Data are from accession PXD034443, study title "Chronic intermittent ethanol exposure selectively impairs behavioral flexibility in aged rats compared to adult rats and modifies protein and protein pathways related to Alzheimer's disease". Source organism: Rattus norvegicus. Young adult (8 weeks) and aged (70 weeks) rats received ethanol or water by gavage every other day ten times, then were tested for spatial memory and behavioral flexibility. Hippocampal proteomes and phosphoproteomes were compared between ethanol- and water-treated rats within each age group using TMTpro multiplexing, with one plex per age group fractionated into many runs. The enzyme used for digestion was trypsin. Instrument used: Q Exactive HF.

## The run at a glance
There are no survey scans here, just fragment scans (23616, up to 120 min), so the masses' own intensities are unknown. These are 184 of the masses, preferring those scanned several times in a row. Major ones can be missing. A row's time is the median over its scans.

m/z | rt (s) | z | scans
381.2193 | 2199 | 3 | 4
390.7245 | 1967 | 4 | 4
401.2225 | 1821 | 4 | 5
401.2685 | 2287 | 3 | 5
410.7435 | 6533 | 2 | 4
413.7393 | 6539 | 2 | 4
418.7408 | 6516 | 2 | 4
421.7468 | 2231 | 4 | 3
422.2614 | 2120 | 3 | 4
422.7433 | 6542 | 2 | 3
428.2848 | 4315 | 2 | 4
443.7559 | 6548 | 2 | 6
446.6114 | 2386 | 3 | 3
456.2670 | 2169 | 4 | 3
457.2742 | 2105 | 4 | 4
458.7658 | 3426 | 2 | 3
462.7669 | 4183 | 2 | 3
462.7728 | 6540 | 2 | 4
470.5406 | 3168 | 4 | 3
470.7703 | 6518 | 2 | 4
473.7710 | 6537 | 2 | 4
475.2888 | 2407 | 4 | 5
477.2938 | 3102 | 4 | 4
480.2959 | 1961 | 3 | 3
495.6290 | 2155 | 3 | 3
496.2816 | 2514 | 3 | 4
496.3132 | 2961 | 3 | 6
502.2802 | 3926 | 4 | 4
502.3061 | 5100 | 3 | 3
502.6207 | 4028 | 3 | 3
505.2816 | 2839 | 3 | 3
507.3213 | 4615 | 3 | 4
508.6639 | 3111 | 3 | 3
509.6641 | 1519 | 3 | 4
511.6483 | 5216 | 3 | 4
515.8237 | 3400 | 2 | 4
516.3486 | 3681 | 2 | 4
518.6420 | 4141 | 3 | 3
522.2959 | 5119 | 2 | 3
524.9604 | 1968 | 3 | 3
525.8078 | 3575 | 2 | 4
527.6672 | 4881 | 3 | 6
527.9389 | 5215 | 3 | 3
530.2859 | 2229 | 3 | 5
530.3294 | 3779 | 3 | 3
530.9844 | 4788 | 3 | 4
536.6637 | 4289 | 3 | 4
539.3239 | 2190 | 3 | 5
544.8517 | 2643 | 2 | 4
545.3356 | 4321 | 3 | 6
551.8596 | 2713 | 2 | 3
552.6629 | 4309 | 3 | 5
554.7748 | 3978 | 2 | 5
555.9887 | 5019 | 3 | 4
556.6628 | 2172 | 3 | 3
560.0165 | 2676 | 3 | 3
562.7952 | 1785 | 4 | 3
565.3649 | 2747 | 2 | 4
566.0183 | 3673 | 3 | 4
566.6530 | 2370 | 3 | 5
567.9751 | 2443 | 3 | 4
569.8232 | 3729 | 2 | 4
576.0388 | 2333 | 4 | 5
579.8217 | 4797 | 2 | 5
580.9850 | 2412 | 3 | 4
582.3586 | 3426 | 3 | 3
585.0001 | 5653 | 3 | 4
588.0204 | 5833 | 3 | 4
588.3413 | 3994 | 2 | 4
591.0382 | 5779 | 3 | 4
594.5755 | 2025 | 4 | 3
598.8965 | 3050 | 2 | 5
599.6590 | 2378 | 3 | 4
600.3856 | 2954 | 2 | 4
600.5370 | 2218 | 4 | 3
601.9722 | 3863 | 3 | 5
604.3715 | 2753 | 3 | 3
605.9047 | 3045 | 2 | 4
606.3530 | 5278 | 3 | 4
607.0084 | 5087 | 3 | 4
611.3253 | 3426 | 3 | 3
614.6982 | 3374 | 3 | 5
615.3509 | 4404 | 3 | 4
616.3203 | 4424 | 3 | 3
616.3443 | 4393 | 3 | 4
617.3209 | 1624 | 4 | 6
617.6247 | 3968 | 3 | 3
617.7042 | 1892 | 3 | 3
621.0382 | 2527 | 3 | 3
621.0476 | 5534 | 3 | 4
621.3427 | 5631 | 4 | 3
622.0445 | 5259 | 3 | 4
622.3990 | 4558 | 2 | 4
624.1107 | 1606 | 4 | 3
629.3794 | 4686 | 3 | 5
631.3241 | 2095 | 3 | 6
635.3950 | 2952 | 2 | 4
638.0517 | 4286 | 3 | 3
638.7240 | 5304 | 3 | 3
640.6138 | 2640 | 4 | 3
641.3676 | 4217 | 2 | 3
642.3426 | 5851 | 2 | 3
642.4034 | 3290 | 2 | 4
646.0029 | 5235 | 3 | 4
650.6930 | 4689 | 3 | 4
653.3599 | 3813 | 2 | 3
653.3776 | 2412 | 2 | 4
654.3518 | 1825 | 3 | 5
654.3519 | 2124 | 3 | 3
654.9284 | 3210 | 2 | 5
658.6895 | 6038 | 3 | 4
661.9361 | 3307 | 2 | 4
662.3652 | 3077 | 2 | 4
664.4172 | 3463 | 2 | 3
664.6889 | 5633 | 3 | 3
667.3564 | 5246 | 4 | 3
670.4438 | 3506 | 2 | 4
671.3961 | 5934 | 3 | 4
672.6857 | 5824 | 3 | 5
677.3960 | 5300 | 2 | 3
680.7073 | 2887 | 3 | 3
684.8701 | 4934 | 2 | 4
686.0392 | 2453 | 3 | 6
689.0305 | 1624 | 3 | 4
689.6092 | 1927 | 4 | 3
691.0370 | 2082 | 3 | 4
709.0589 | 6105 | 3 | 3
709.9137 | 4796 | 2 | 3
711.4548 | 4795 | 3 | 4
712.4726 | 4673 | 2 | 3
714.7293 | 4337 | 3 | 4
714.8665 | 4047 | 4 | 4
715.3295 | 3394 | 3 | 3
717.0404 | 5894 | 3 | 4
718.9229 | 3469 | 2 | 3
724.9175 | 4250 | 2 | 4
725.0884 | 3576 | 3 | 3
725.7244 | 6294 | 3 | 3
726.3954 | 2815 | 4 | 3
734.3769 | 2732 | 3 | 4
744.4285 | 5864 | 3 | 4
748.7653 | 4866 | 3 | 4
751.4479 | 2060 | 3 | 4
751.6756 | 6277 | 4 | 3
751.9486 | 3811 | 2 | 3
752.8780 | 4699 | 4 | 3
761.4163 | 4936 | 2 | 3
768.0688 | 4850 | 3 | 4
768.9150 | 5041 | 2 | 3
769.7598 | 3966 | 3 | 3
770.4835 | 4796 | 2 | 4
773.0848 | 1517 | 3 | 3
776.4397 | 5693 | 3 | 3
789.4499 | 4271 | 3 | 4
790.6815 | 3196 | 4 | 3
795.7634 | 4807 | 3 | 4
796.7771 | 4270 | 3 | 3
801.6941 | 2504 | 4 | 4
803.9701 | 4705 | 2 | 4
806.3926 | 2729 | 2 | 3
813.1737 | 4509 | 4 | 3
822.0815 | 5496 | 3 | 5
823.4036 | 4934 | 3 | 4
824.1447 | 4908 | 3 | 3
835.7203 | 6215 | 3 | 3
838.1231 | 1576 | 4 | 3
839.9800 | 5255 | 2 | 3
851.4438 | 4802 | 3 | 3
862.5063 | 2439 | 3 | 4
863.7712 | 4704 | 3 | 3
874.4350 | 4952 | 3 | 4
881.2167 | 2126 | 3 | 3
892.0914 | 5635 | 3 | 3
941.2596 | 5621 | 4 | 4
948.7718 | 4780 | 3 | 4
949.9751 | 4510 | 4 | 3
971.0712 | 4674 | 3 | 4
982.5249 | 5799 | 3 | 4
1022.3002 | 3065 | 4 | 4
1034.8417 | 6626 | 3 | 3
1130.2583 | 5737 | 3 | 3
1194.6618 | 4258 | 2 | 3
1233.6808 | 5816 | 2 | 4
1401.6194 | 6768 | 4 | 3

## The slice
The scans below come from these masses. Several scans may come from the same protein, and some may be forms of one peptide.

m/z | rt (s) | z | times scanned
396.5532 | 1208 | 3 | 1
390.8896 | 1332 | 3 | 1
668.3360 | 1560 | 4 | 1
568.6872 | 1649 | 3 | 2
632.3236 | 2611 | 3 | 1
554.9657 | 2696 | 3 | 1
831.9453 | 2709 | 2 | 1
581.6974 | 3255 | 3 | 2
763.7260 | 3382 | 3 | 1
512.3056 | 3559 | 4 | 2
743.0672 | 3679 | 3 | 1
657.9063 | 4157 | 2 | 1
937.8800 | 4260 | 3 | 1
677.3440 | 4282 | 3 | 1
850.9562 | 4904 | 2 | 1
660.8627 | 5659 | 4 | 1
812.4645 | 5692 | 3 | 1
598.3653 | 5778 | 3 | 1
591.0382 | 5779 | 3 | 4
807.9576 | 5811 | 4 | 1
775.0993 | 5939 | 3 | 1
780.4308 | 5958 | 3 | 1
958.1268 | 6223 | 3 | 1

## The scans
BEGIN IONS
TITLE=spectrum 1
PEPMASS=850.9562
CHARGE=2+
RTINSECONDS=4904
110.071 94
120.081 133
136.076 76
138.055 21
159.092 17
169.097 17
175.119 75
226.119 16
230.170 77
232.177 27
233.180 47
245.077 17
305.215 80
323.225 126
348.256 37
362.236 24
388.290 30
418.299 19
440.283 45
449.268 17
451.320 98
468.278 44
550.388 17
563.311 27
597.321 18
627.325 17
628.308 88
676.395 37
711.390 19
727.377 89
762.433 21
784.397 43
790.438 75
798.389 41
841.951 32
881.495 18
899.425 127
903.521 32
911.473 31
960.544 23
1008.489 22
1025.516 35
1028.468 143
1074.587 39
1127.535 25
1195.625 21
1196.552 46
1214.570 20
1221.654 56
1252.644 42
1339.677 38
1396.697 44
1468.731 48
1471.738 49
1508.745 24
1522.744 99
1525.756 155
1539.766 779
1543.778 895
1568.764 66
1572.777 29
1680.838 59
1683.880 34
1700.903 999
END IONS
Peaks accounted for:
Imm-F	120.081
y1	175.119
whole tag	305.215
b1	362.236
b2	449.268
b4	563.311
y5	627.325
b5	676.395
b6	790.438
y7	798.389
p-H2O²⁺	841.951
b7	903.521
y8	911.473
b8	960.544
y9-NH3	1008.489
y9	1025.516
b9	1074.587
y11	1195.625
b10	1221.654
y12	1252.644
y13	1339.677
p	1700.903
Sequence: (tmtpro)-GSGGLNLGNFFASR
Confidence in the match: 0.90
From: Peptidylglycine alpha-amidating monooxygenase (Pam, P14925)

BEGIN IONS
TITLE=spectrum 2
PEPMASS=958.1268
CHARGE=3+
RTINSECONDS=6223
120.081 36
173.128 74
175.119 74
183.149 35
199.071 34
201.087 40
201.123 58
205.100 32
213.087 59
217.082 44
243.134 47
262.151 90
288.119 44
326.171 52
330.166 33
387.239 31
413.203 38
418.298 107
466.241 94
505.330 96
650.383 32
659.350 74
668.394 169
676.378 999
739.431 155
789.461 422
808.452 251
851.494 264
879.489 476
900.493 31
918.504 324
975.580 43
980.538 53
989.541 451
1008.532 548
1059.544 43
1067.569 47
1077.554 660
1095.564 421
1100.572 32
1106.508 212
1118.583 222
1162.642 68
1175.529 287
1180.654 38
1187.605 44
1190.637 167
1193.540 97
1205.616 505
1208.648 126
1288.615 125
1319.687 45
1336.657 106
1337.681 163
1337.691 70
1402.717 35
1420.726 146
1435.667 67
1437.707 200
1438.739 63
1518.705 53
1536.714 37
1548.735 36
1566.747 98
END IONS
Peaks accounted for:
Imm-F	120.081
int SL-CO	173.128
y1	175.119
int ES-H2O	199.071
int AE	201.087
int SL	201.123
int ES	217.082
int LE	243.134
y2	262.151
int AES	288.119
int ESL	330.166
b1	418.298
y4	466.241
b2	505.330
b3-H2O	650.383
y6-NH3	659.350
b3	668.394
y6	676.378
b4	739.431
y7	789.461
b5-H3PO4	808.452
b6-H3PO4	879.489
y8-H2O	900.493
y8	918.504
y9	989.541
b7-H3PO4	1008.532
b8-H3PO4	1095.564
y10-H2O	1100.572
b7	1106.508
y10	1118.583
b8-H2O	1175.529
y11-H2O	1187.605
b8	1193.540
y11	1205.616
b9-H3PO4	1208.648
b9-H2O	1288.615
y12	1336.657
b10-H3PO4	1337.691
b10	1435.667
y13	1437.707
b11-H3PO4	1438.739
b11-H2O	1518.705
b11	1536.714
y14-H2O	1548.735
y14	1566.747
Sequence: (tmtpro)-LSYAS(ph)AESLETMSEAELPLGFSR
Confidence in the match: 0.99
From: SRC kinase signaling inhibitor 1 (Srcin1, Q9QXY2)

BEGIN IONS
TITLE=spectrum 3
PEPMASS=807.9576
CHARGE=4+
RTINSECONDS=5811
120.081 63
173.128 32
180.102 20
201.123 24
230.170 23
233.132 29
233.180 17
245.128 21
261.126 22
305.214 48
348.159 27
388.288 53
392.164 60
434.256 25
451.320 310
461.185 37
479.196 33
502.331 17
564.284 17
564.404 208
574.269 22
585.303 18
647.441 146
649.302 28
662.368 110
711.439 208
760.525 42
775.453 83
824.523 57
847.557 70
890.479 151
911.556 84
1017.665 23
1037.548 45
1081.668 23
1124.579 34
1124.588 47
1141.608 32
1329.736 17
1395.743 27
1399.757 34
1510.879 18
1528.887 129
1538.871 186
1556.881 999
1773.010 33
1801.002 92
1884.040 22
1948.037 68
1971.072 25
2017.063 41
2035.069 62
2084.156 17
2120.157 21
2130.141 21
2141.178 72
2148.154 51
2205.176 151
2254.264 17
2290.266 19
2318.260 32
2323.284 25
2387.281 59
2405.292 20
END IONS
Peaks accounted for:
Imm-F	120.081
int SL-CO	173.128
int SL	201.123
int IM(ox)-CO	233.132
int PF	245.128
int IM(ox)	261.126
whole tag	305.214
int M(ox)SL	348.159
int PFM(ox)	392.164
b1	434.256
y1	451.320
int PFM(ox)S	479.196
y2	564.404
y3-CH4SO	647.441
int PFM(ox)SLG	649.302
b3	662.368
y3	711.439
y4-CH4SO	760.525
b4	775.453
y4	824.523
y5-CH4SO	847.557
b5	890.479
y5	911.556
y7-CH4SO	1017.665
b6	1037.548
y7	1081.668
b7	1124.579
a8	1528.887
b8-H2O	1538.871
b8	1556.881
a10	1773.010
b10	1801.002
b11-CH4SO	1884.040
b11	1948.037
b12-CH4SO	1971.072
b12-H2O	2017.063
b12	2035.069
b13-CH4SO	2084.156
a13	2120.157
b13-H2O	2130.141
b14-CH4SO	2141.178
b13	2148.154
b14	2205.176
b15-CH4SO	2254.264
a15	2290.266
b15	2318.260
b16-H2O	2387.281
b16	2405.292
Sequence: (tmtpro)-EEVIDFSK(tmtpro)PFM(ox)SLGISIM(ox)IK(tmtpro)
Confidence in the match: 0.99
From: Glutamate receptor 2 (Gria2, P19491) (or a close relative)

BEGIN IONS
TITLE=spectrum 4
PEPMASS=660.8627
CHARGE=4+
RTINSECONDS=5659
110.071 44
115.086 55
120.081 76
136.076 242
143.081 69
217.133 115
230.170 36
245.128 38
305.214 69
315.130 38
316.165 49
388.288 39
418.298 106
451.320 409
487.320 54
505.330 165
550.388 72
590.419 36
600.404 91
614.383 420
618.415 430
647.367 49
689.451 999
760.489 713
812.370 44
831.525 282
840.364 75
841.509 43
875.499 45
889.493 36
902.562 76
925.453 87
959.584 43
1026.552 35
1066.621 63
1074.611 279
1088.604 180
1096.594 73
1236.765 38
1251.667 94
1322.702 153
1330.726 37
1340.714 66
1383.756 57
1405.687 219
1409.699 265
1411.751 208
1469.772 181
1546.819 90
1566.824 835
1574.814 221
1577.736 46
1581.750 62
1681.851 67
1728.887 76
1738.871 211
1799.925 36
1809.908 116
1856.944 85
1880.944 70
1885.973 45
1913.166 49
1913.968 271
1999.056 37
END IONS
Peaks accounted for: no ion series assigned
Sequence: unknown

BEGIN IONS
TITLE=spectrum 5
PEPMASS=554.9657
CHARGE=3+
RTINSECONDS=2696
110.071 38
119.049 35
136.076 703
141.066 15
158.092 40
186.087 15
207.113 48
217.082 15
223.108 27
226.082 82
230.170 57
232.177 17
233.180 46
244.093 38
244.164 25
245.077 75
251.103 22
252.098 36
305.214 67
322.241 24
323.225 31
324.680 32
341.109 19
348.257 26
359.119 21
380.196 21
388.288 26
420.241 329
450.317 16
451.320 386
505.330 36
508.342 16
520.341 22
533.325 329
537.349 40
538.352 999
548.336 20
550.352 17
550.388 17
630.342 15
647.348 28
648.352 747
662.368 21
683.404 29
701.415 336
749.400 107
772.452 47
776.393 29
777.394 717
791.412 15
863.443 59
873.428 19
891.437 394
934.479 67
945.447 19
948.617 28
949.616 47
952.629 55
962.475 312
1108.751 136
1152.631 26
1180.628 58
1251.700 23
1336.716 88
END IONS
Peaks accounted for:
Imm-Y	136.076
int NA-CO	158.092
int NA	186.087
int DE-CO	217.082
int YS-CO	223.108
int EN-H2O	226.082
int EN	244.093
int DE	245.077
int YS	251.103
whole tag	305.214
int DEN-H2O	341.109
int DEN	359.119
b1	420.241
y1	451.320
a2	505.330
y2-H2O	520.341
b2	533.325
y2	538.352
b3-H2O	630.342
b3	648.352
y3-H2O	683.404
y3	701.415
a4	749.400
y4	772.452
b4	777.394
a5	863.443
b5-H2O	873.428
b5	891.437
a6	934.479
b6-NH3	945.447
b6	962.475
Sequence: (tmtpro)-DIDENAYSK(tmtpro)
Confidence in the match: 0.99
From: 26S proteasome non-ATPase regulatory subunit 2 (Psmd2, Q4FZT9)

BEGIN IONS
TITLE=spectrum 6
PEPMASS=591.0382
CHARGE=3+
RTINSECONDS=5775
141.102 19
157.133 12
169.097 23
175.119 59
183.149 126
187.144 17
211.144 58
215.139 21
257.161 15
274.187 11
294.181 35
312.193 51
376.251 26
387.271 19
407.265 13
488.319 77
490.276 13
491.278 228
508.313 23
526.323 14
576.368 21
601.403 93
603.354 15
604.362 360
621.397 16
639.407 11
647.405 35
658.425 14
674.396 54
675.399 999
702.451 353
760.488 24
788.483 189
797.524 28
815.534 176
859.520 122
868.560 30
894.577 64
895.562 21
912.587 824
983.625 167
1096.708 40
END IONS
Peaks accounted for:
int AP-CO	141.102
int AP	169.097
y1	175.119
int PL-CO	183.149
int LT-CO	187.144
int PL	211.144
int LT	215.139
y2-NH3	257.161
y2	274.187
int PLT-H2O	294.181
int PLT	312.193
b1	376.251
y3	387.271
y4	488.319
b2	491.278
int PLTIT	526.323
a3	576.368
y5	601.403
b3	604.362
int PLTITL	639.407
a4	647.405
b4	675.399
y6	702.451
a5	760.488
b5	788.483
y7-H2O	797.524
y7	815.534
b6	859.520
y8-H2O	894.577
y8-NH3	895.562
y8	912.587
y9	983.625
y10	1096.708
Sequence: (tmtpro)-ADIAIAPLTITLVR
Confidence in the match: 0.99
From: Glutamate receptor 2 (Gria2, P19491)

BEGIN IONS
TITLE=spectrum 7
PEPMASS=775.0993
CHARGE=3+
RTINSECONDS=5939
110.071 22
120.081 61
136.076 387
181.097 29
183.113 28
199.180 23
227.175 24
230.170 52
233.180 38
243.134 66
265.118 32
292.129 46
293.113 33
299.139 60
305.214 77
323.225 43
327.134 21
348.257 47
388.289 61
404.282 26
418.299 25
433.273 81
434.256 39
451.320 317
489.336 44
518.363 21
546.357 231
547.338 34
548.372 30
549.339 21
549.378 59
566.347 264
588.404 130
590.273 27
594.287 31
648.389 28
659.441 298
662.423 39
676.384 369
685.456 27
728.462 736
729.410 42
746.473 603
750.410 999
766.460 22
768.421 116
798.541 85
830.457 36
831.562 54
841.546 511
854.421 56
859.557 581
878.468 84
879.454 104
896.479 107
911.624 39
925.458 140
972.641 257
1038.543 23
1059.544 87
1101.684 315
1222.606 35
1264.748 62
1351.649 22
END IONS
Peaks accounted for:
Imm-Y	136.076
int LL-CO	199.180
int LL	227.175
int IE	243.134
int EY-CO	265.118
int YQ	292.129
int EY	293.113
int YY-CO	299.139
whole tag	305.214
int YY	327.134
b2	433.273
y1	451.320
a3	518.363
b3	546.357
y2	566.347
b4	659.441
b5-H2O	728.462
b5	746.473
y3-H2O	750.410
y3	768.421
a6	831.562
b6-H2O	841.546
b6	859.557
y4-H2O	878.468
y4-NH3	879.454
y4	896.479
b7	972.641
y5	1059.544
b8	1101.684
y6	1222.606
b9	1264.748
y7	1351.649
Sequence: (tmtpro)-GALLSLIEYYQW(ox)DK(tmtpro)
Confidence in the match: 0.90
From: Glutamate receptor 2 (Gria2, P19491)

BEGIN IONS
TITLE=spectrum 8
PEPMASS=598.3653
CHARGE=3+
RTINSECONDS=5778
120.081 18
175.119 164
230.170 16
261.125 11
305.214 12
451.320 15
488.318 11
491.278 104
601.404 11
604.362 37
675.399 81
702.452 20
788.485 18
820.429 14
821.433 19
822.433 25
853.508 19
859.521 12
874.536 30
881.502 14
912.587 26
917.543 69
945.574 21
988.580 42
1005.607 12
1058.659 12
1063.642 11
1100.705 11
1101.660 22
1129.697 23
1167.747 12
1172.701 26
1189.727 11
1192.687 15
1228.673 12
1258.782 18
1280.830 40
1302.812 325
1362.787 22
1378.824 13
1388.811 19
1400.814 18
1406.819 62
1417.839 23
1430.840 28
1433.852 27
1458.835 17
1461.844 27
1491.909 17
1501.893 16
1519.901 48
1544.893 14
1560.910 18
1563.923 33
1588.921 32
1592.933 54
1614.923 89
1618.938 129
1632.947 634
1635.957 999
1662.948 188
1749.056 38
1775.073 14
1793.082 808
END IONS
Peaks accounted for: no ion series assigned
Sequence: unassigned

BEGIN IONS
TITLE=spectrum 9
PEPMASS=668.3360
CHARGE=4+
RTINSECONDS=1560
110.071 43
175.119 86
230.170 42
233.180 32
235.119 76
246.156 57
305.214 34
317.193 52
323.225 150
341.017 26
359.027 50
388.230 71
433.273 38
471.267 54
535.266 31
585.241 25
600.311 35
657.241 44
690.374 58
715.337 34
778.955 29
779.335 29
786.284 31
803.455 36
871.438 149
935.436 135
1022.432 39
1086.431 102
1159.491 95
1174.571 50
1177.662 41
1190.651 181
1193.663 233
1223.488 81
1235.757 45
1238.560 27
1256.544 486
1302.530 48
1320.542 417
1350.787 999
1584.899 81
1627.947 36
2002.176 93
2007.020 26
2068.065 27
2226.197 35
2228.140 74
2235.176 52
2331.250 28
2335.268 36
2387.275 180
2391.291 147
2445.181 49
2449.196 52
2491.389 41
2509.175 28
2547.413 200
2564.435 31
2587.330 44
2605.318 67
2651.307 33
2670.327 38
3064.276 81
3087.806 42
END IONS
Peaks accounted for:
Imm-H	110.071
y1	175.119
int PH	235.119
y2	246.156
whole tag	305.214
y3	317.193
y4	388.230
b1	433.273
y5-CH4SO	471.267
y5	535.266
y6-CH4SO	600.311
int PHC(triox)RD	657.241
b3	690.374
y7-CH4SO	715.337
y7	779.335
int PHC(triox)RDE	786.284
b4	803.455
y8-CH4SO	871.438
y8	935.436
y9-CH4SO	1022.432
y9	1086.431
y10-CH4SO	1159.491
y10	1223.488
b5	1235.757
y11-CH4SO	1256.544
y11-H2O	1302.530
y11	1320.542
b6	1350.787
b8	1584.899
b11	2007.020
p	2670.327
Sequence: (tmtpro)-QQELK(tmtpro)DPHC(triox)RDEM(ox)AAAR
Confidence in the match: 0.90
From: Catenin alpha-2 (Ctnna2, A0ABK0LEF9)

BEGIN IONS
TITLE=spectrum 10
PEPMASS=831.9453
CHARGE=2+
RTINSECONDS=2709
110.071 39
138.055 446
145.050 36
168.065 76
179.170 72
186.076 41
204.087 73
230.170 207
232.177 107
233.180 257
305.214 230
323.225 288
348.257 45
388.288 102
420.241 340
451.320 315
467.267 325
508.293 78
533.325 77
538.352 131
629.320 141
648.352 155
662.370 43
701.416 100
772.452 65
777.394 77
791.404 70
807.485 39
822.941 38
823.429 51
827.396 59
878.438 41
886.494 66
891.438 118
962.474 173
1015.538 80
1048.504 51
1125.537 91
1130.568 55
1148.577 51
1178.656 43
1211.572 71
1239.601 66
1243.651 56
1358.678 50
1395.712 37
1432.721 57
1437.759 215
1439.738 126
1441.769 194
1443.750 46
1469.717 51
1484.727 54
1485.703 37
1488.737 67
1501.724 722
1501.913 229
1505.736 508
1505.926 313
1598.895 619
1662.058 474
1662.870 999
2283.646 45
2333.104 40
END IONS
The same neutral mass as scan 5, at another charge and at about the same time. Shared peaks include that scan's b3, b4, b5, b6, y1, y2, y3 and y4.
Peaks accounted for:
whole tag	305.214
b1	420.241
y1	451.320
b2	533.325
y2	538.352
b3	648.352
y3	701.416
y4	772.452
b4	777.394
p-H2O²⁺	822.941
p-NH3²⁺	823.429
y5	886.494
b5	891.438
b6	962.474
y6	1015.538
b7	1125.537
y7	1130.568
y8	1243.651
Sequence: (tmtpro)-DIDENAYSK(tmtpro)
Confidence in the match: 0.99
From: 26S proteasome non-ATPase regulatory subunit 2 (Psmd2, Q4FZT9)

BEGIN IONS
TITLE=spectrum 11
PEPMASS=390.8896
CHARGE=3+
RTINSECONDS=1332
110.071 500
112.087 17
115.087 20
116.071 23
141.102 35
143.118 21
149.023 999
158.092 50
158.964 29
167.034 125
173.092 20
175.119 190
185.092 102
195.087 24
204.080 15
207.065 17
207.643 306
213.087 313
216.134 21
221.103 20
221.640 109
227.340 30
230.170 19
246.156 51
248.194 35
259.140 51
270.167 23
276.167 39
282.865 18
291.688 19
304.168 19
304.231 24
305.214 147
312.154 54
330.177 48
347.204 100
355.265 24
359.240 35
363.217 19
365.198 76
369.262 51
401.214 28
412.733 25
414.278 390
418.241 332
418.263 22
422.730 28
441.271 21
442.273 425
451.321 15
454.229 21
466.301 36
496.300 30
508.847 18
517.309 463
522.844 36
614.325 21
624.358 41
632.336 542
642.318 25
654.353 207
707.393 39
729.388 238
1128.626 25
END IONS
Peaks accounted for:
Imm-H	110.071
Imm-R-NH3	112.087
y1-NH3	158.092
int AT	173.092
y1	175.119
int PD-CO	185.092
int PD	213.087
b1²⁺	221.640
y2-NH3	259.140
b2²⁺	270.167
y2	276.167
whole tag	305.214
int PDV	312.154
y3-NH3	330.177
y3	347.204
y7²⁺	365.198
y4-NH3	401.214
b5²⁺	412.733
a1	414.278
y4	418.241
b1	442.273
int PDVAA	454.229
y5	517.309
y6-H2O	614.325
y6	632.336
b3	654.353
y7	729.388
Sequence: (tmtpro)-HPDVAATR
Confidence in the match: 0.99
From: Catenin alpha-2 (Ctnna2, A0ABK0LEF9)

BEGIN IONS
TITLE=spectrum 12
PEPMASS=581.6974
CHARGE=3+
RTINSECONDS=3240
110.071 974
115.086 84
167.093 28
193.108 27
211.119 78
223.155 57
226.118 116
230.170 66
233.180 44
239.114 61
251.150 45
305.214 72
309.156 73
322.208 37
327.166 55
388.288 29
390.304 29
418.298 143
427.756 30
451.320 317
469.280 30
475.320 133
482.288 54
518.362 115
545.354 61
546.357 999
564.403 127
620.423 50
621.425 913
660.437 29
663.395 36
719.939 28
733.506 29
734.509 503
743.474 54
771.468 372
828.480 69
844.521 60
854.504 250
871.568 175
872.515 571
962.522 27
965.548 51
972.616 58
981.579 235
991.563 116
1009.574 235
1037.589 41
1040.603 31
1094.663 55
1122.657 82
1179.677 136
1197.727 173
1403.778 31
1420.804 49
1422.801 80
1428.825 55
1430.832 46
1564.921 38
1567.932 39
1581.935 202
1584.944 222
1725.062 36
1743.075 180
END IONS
Peaks accounted for:
Imm-H	110.071
int TH-CO	211.119
int HL-CO	223.155
int PQ	226.118
int TH	239.114
int HL	251.150
whole tag	305.214
int PQT-H2O	309.156
int PQT	327.166
a1	390.304
b1	418.298
y1	451.320
b2	475.320
a3	518.362
b3	546.357
y2	564.403
y3	621.425
y10²⁺	663.395
y4	734.509
a5	743.474
b5	771.468
a6	844.521
b6-H2O	854.504
y5	871.568
b6	872.515
y6	972.616
a7	981.579
b7-H2O	991.563
b7	1009.574
a8	1094.663
b8	1122.657
b9	1179.677
y8	1197.727
p	1743.075
Sequence: (tmtpro)-LGAPQTHLGLK(tmtpro)
Confidence in the match: 0.99
From: EF-hand domain-containing protein D2 (Efhd2, Q4FZY0)

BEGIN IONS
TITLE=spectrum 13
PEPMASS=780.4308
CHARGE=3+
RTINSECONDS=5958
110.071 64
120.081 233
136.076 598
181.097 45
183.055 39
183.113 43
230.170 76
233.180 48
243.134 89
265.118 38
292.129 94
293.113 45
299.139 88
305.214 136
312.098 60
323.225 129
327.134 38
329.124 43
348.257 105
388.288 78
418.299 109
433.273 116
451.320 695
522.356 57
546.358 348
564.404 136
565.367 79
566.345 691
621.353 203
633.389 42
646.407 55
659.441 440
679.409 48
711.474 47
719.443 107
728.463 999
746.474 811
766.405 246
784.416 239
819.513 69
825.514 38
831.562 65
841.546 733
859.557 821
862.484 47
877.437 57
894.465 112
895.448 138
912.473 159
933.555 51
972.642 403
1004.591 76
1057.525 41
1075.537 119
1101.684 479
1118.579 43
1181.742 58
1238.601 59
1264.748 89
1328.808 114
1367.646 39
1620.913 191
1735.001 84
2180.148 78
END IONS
Against scan 7, the neutral mass is about 15.99 Da heavier. Shared peaks include scan 7's b4, b5, b6, b7, b8, b9, y1 and y2. Shifted by that mass: that scan's y3 to 784.416, y4 to 912.473, y5 to 1075.537, y6 to 1238.601, y7 to 1367.646.
Peaks accounted for:
Imm-Y	136.076
int IE	243.134
int EY-CO	265.118
int YQ	292.129
int EY	293.113
int YY-CO	299.139
whole tag	305.214
int YY	327.134
b2	433.273
y1	451.320
b3	546.358
y2	566.345
b4	659.441
b5-H2O	728.463
b5	746.474
y3-H2O	766.405
y3	784.416
a6	831.562
b6-H2O	841.546
b6	859.557
y4-H2O	894.465
y4-NH3	895.448
y4	912.473
b7	972.642
y5-H2O	1057.525
y5	1075.537
b8	1101.684
y6	1238.601
b9	1264.748
y7	1367.646
Sequence: (tmtpro)-GALLSLIEYYQW(diox)DK(tmtpro)
Confidence in the match: 0.90
From: Glutamate receptor 2 (Gria2, P19491)

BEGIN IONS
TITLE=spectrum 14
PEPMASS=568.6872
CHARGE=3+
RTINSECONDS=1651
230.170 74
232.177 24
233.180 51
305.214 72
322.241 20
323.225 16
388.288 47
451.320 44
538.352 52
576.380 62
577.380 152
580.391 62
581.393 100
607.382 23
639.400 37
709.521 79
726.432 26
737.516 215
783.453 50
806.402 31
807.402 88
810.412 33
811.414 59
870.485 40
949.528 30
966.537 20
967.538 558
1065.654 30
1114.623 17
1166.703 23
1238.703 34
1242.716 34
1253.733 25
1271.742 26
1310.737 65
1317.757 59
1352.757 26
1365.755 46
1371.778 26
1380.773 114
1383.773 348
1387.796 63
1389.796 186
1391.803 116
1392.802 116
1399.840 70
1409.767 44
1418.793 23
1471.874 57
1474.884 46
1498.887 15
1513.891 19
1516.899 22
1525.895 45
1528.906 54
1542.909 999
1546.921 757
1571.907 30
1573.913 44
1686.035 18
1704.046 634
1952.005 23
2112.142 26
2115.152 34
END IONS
Peaks accounted for:
whole tag	305.214
y1	451.320
y2	538.352
y3	639.400
a1	709.521
y4	726.432
b1	737.516
y5	783.453
y6	870.485
y7-H2O	949.528
y7	967.538
b5	1065.654
b6	1166.703
b7	1253.733
p	1704.046
Sequence: (tmtpro)-K(tmtpro)PSGSTSK(tmtpro)
Confidence in the match: 0.99
From: Heterochromatin protein 1-binding protein 3 (Hp1bp3, Q6P747)

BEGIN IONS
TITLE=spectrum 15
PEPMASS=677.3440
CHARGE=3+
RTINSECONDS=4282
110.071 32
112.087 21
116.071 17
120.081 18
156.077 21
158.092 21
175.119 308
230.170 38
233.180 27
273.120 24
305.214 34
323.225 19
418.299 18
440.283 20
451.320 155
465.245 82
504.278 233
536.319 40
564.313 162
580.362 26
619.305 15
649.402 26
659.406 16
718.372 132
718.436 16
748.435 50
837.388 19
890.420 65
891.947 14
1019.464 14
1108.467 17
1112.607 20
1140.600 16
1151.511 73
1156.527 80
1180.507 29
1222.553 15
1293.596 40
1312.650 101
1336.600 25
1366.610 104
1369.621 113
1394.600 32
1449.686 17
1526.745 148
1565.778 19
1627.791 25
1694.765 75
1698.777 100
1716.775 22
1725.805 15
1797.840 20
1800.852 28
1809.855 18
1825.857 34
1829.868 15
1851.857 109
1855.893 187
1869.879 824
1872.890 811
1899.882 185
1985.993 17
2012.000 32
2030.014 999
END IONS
Peaks accounted for:
Imm-R-NH3	112.087
y1-NH3	158.092
y1	175.119
y2-NH3	273.120
whole tag	305.214
b1	465.245
y4	504.278
a2	536.319
b2	564.313
y5	619.305
a3	649.402
y6	718.372
b4	748.435
y8	890.420
a7	1112.607
b7	1140.600
b9	1312.650
y12-NH3	1336.600
y13-NH3	1449.686
b11	1526.745
y14	1565.778
b12	1627.791
b14	1855.893
p	2030.014
Sequence: (tmtpro)-C(cam)VIALQEGDVDTLDR plus a sodium ion in place of a proton (+21.982 Da), site not determined
Confidence in the match: 0.90
From: Catenin alpha-2 (Ctnna2, A0ABK0LEF9)

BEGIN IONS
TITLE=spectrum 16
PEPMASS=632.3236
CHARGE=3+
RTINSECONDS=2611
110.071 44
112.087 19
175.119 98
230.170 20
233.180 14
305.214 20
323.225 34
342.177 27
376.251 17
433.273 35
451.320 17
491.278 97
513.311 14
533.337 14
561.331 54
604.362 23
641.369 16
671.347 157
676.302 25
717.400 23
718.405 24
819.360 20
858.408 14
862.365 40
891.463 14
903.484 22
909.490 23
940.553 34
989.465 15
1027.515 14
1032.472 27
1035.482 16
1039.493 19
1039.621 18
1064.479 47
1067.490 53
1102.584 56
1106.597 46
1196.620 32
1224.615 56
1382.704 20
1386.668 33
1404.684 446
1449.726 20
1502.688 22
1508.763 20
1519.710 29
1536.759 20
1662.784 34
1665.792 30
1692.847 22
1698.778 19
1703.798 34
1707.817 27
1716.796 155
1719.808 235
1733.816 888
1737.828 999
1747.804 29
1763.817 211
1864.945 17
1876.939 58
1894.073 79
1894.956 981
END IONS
Peaks accounted for:
Imm-R-NH3	112.087
y1	175.119
whole tag	305.214
y3-NH3	342.177
b1	376.251
b2	491.278
b3	604.362
y6	671.347
b4	718.405
y8-NH3	862.365
b6	903.484
y10-NH3	1032.472
a9	1196.620
b9	1224.615
y13-H2O	1386.668
y13	1404.684
b11	1449.726
y14-NH3	1502.688
a12	1508.763
y14	1519.710
b12	1536.759
p	1894.956
Sequence: (tmtpro)-ADLNQGIGEPQSPSR with a sodium ion in place of a proton (+21.982 Da) (unlocalised)
Confidence in the match: 0.90
From: EF-hand domain-containing protein D2 (Efhd2, Q4FZY0)

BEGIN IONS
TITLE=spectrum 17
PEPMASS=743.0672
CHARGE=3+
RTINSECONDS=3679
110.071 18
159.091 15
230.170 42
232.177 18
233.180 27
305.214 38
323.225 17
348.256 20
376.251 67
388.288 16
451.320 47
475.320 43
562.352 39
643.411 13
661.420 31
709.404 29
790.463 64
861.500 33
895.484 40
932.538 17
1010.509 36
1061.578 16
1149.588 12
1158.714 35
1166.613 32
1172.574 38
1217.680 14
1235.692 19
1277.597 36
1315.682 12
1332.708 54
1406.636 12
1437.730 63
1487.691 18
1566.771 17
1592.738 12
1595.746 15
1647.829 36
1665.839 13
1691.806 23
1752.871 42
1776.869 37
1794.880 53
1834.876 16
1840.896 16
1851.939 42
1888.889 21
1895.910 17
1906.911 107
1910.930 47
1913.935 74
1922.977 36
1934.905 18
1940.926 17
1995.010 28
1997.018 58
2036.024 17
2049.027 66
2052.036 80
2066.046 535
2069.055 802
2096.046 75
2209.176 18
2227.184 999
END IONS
Peaks accounted for:
Imm-W	159.091
whole tag	305.214
a1	348.256
b1	376.251
y1	451.320
b2	475.320
b3	562.352
b4-H2O	643.411
b4	661.420
y3	709.404
b5	790.463
b6	861.500
y4	895.484
b7	932.538
y5	1010.509
b8	1061.578
y6-NH3	1149.588
y6	1166.613
b9	1217.680
b10-NH3	1315.682
b10	1332.708
y9	1437.730
y10	1566.771
b12	1647.829
y11	1665.839
y12	1752.871
b13	1776.869
y13	1851.939
p	2227.184
Sequence: (tmtpro)-AVSVEAAERDWEEK(tmtpro)
Confidence in the match: 0.99
From: SRC kinase signaling inhibitor 1 (Srcin1, Q9QXY2)

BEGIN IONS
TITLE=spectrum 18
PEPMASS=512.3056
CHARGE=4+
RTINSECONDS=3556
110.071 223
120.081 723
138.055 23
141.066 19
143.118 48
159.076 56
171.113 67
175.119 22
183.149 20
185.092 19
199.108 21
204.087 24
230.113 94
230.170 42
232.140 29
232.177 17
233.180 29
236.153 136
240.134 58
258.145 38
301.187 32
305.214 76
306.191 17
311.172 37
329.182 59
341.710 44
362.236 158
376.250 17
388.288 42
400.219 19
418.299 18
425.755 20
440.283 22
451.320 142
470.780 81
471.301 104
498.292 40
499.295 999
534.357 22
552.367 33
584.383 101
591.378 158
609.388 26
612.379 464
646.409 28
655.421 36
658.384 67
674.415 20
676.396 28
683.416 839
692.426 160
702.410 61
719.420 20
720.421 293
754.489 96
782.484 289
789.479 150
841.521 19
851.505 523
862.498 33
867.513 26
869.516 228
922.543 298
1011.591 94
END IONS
Peaks accounted for: no ion series assigned
Sequence: no reliable match

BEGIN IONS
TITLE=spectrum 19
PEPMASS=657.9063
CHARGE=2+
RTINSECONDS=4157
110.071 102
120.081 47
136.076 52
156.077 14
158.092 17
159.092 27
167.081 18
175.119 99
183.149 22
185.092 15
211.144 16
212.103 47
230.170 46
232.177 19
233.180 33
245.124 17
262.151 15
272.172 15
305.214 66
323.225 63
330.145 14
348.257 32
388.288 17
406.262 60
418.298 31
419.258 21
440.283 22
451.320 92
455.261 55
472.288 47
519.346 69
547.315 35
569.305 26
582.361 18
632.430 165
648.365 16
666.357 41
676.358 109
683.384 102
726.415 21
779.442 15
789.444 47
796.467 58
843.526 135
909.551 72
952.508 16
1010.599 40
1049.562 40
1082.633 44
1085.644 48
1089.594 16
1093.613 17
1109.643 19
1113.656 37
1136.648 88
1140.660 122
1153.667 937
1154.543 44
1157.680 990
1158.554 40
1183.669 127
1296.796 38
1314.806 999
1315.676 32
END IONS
Peaks accounted for:
y1-NH3	158.092
y1	175.119
y2-NH3	245.124
y2	262.151
whole tag	305.214
b1	406.262
y4-NH3	455.261
y4	472.288
b2	519.346
y5-NH3	569.305
b3	632.430
y6-NH3	666.357
y6	683.384
y7-NH3	779.442
y7	796.467
b5	843.526
y8	909.551
p	1314.806
Sequence: (tmtpro)-TILPNPLSR
Confidence in the match: 0.99
From: Receptor-type tyrosine-protein phosphatase R (Ptprr, O08617)

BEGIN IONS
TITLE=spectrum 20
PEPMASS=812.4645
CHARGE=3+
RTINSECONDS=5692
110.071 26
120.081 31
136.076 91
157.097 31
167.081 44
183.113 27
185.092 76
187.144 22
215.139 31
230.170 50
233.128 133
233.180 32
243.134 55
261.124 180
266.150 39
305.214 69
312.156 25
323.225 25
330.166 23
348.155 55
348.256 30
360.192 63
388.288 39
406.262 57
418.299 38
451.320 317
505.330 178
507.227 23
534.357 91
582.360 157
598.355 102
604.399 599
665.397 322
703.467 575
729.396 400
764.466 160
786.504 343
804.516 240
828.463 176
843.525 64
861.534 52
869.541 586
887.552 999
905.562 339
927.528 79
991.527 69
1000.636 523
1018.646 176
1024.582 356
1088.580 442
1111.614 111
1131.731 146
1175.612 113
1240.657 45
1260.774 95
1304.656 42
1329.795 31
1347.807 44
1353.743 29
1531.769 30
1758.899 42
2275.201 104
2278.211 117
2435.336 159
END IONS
Peaks accounted for:
Imm-Y	136.076
int SP-CO	157.097
int SP-H2O	167.081
int SP	185.092
int TI-CO	187.144
int TI	215.139
int PY-CO	233.128
int LE	243.134
int PY	261.124
whole tag	305.214
int LES-H2O	312.156
int LES	330.166
int SPY	348.155
int PYV	360.192
b1	406.262
y1	451.320
b2	505.330
int PYVM(ox)	507.227
y2	582.360
b3	604.399
y3-CH4SO	665.397
b4	703.467
y3	729.396
y4-CH4SO	764.466
b5-H2O	786.504
b5	804.516
y4	828.463
b6-H2O	887.552
b6	905.562
y5-CH4SO	927.528
y5	991.527
b7-H2O	1000.636
b7	1018.646
y6-CH4SO	1024.582
y6	1088.580
y7-CH4SO	1111.614
b8	1131.731
y7	1175.612
y8-CH4SO	1240.657
b9	1260.774
y8	1304.656
b10-H2O	1329.795
b10	1347.807
y9-CH4SO	1353.743
Sequence: (tmtpro)-TVVVTTILESPYVM(ox)MK(tmtpro)
Confidence in the match: 0.75
Not ruled out: (tmtpro)-TVVVTTILESPYVMM(ox)K(tmtpro), 0.20
Same sequence; the site is what is uncertain.
From: Glutamate receptor 2 (Gria2, P19491)

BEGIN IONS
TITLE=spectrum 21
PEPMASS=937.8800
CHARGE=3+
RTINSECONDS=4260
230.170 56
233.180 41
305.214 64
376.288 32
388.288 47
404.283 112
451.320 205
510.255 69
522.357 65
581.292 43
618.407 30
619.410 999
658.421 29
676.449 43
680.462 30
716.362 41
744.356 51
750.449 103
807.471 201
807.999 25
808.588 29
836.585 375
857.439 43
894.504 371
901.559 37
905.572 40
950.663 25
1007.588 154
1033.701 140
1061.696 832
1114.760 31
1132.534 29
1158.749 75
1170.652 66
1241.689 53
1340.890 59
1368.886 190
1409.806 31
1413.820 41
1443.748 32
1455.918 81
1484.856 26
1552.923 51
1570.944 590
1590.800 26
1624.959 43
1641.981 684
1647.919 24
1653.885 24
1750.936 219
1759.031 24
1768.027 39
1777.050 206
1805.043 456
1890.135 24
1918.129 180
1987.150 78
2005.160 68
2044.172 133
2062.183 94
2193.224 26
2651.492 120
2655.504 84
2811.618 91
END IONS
Peaks accounted for:
whole tag	305.214
a1	376.288
b1	404.283
y1	451.320
int PPLSD	510.255
y2	522.357
int PPLSDA	581.292
y3	619.410
int K(tmtpro)PQ	658.421
y4	750.449
y5	807.471
a2	808.588
b2	836.585
y6	894.504
y7	1007.588
a4	1033.701
b4	1061.696
b5	1158.749
y8	1170.652
y9	1241.689
a7	1340.890
b7	1368.886
y11	1443.748
b8	1455.918
b9-H2O	1552.923
b9	1570.944
b10-NH3	1624.959
b10	1641.981
y13	1653.885
y14	1750.936
a11	1777.050
b11	1805.043
a12	1890.135
b12	1918.129
b13-H2O	1987.150
b13	2005.160
b14-H2O	2044.172
b14	2062.183
b15	2193.224
p	2811.618
Sequence: (tmtpro)-VK(tmtpro)PQPPLSDAYLSGMPAK(tmtpro)
Confidence in the match: 0.99
From: Large proline-rich protein BAG6 (Bag6, Q6MG49)

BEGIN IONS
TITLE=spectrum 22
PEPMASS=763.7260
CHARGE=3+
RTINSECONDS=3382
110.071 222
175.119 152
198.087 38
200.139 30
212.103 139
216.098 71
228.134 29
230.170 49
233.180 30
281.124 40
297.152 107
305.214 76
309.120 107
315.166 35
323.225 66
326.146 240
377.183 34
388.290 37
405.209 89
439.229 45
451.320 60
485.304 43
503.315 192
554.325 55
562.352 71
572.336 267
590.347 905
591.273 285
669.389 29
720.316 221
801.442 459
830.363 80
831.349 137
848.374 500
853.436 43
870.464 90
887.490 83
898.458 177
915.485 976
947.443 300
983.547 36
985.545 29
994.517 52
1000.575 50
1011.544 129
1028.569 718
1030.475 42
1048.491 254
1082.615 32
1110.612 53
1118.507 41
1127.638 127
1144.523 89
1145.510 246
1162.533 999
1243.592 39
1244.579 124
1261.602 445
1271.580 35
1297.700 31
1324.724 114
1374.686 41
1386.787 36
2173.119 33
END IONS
Peaks accounted for:
y1	175.119
int NT-H2O	198.087
int NL-CO	200.139
int PN	212.103
int NT	216.098
int NL	228.134
whole tag	305.214
int VNT	315.166
int PNN	326.146
y3	405.209
int PNNL	439.229
b2-H2O	485.304
b2	503.315
a3	562.352
b3-H2O	572.336
b3	590.347
y5	591.273
b4-H2O	669.389
y6	720.316
b5	801.442
y7-H2O	830.363
y7-NH3	831.349
y7	848.374
a6	887.490
b6-NH3	898.458
b6	915.485
y8	947.443
a7	1000.575
b7-NH3	1011.544
b7	1028.569
y9-H2O	1030.475
y9	1048.491
b8-NH3	1110.612
b8	1127.638
y10-H2O	1144.523
y10-NH3	1145.510
y10	1162.533
y11-H2O	1243.592
y11-NH3	1244.579
y11	1261.602
b10-H2O	1324.724
y12	1374.686
Sequence: (tmtpro)-PTSPNNLVNTVQEGETER
Confidence in the match: 0.99
From: EH domain binding protein 1 (Ehbp1, F1LVX2)

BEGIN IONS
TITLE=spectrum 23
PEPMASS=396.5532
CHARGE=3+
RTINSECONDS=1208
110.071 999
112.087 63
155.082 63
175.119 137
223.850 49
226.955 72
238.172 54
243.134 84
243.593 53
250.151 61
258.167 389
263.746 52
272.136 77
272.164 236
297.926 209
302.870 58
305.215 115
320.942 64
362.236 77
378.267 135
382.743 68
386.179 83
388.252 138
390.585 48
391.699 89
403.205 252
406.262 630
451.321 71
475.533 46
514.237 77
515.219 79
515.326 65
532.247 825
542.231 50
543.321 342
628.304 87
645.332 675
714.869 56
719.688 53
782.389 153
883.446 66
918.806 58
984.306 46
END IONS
Peaks accounted for:
Imm-H	110.071
Imm-R-NH3	112.087
y1	175.119
int LE	243.134
y2-NH3	272.136
b2²⁺	272.164
whole tag	305.215
a1	378.267
y3-NH3	386.179
y6²⁺	391.699
y3	403.205
b1	406.262
y4-H2O	514.237
y4-NH3	515.219
a2	515.326
y4	532.247
b2	543.321
y5-NH3	628.304
y5	645.332
y6	782.389
Sequence: (tmtpro)-THLENNR
Confidence in the match: 0.99
From: 26S proteasome non-ATPase regulatory subunit 2 (Psmd2, Q4FZT9)

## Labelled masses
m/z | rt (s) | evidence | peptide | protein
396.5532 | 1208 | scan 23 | (tmtpro)-THLENNR | Psmd2
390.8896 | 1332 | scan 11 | (tmtpro)-HPDVAATR | Ctnna2
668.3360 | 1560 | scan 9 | (tmtpro)-QQELK(tmtpro)DPHC(triox)RDEM(ox)AAAR | Ctnna2
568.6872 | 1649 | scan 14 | (tmtpro)-K(tmtpro)PSGSTSK(tmtpro) | Hp1bp3
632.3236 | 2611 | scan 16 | (tmtpro)-ADLNQGIGEPQSPSR with a sodium ion in place of a proton (+21.982 Da) (unlocalised) | Efhd2
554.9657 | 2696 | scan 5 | (tmtpro)-DIDENAYSK(tmtpro) | Psmd2
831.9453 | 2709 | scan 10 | (tmtpro)-DIDENAYSK(tmtpro) | Psmd2
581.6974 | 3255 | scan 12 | (tmtpro)-LGAPQTHLGLK(tmtpro) | Efhd2
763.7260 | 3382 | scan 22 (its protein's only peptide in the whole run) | (tmtpro)-PTSPNNLVNTVQEGETER | Ehbp1 (rests on one peptide)
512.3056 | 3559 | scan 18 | unassigned | -
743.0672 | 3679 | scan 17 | (tmtpro)-AVSVEAAERDWEEK(tmtpro) | Srcin1
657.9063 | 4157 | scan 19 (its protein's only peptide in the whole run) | (tmtpro)-TILPNPLSR | Ptprr (rests on one peptide)
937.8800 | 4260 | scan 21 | (tmtpro)-VK(tmtpro)PQPPLSDAYLSGMPAK(tmtpro) | Bag6
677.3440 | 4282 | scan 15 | (tmtpro)-C(cam)VIALQEGDVDTLDR with a sodium ion in place of a proton (+21.982 Da); the site is not settled | Ctnna2
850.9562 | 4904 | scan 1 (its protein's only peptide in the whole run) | (tmtpro)-GSGGLNLGNFFASR | Pam (rests on one peptide)
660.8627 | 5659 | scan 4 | unassigned | -
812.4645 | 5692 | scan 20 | (tmtpro)-TVVVTTILESPYVM(ox)MK(tmtpro) (site uncertain) | Gria2
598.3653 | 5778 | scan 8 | unassigned | -
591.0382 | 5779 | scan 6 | (tmtpro)-ADIAIAPLTITLVR | Gria2
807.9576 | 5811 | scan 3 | (tmtpro)-EEVIDFSK(tmtpro)PFM(ox)SLGISIM(ox)IK(tmtpro) | Gria2 (or a close relative)
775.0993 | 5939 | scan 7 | (tmtpro)-GALLSLIEYYQW(ox)DK(tmtpro) | Gria2
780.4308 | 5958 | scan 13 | (tmtpro)-GALLSLIEYYQW(diox)DK(tmtpro) | Gria2
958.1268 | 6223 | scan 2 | (tmtpro)-LSYAS(ph)AESLETMSEAELPLGFSR | Srcin1

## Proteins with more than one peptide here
- Scans 2 and 17: 2 peptides of SRC kinase signaling inhibitor 1 (Srcin1, Q9QXY2). These scans cover residues 171-193 and 939-952 of its 1197 residues.
- Scans 3, 6, 7, 13 and 20: 4 peptides of Glutamate receptor 2 (Gria2, P19491). These scans cover residues 134-147, 415-430 and 493-526 of its 883 residues. 1 of the peptides could also come from a close relative.
- Scans 5, 10 and 23: 2 peptides of 26S proteasome non-ATPase regulatory subunit 2 (Psmd2, Q4FZT9). These scans cover residues 220-228 and 351-357 of its 908 residues.
- Scans 9, 11 and 15: 3 peptides of Catenin alpha-2 (Ctnna2, A0ABK0LEF9). These scans cover residues 207-223, 243-250 and 537-551 of its 918 residues.
- Scans 12 and 16: 2 peptides of EF-hand domain-containing protein D2 (Efhd2, Q4FZY0). These scans cover residues 62-76 and 123-133 of its 239 residues.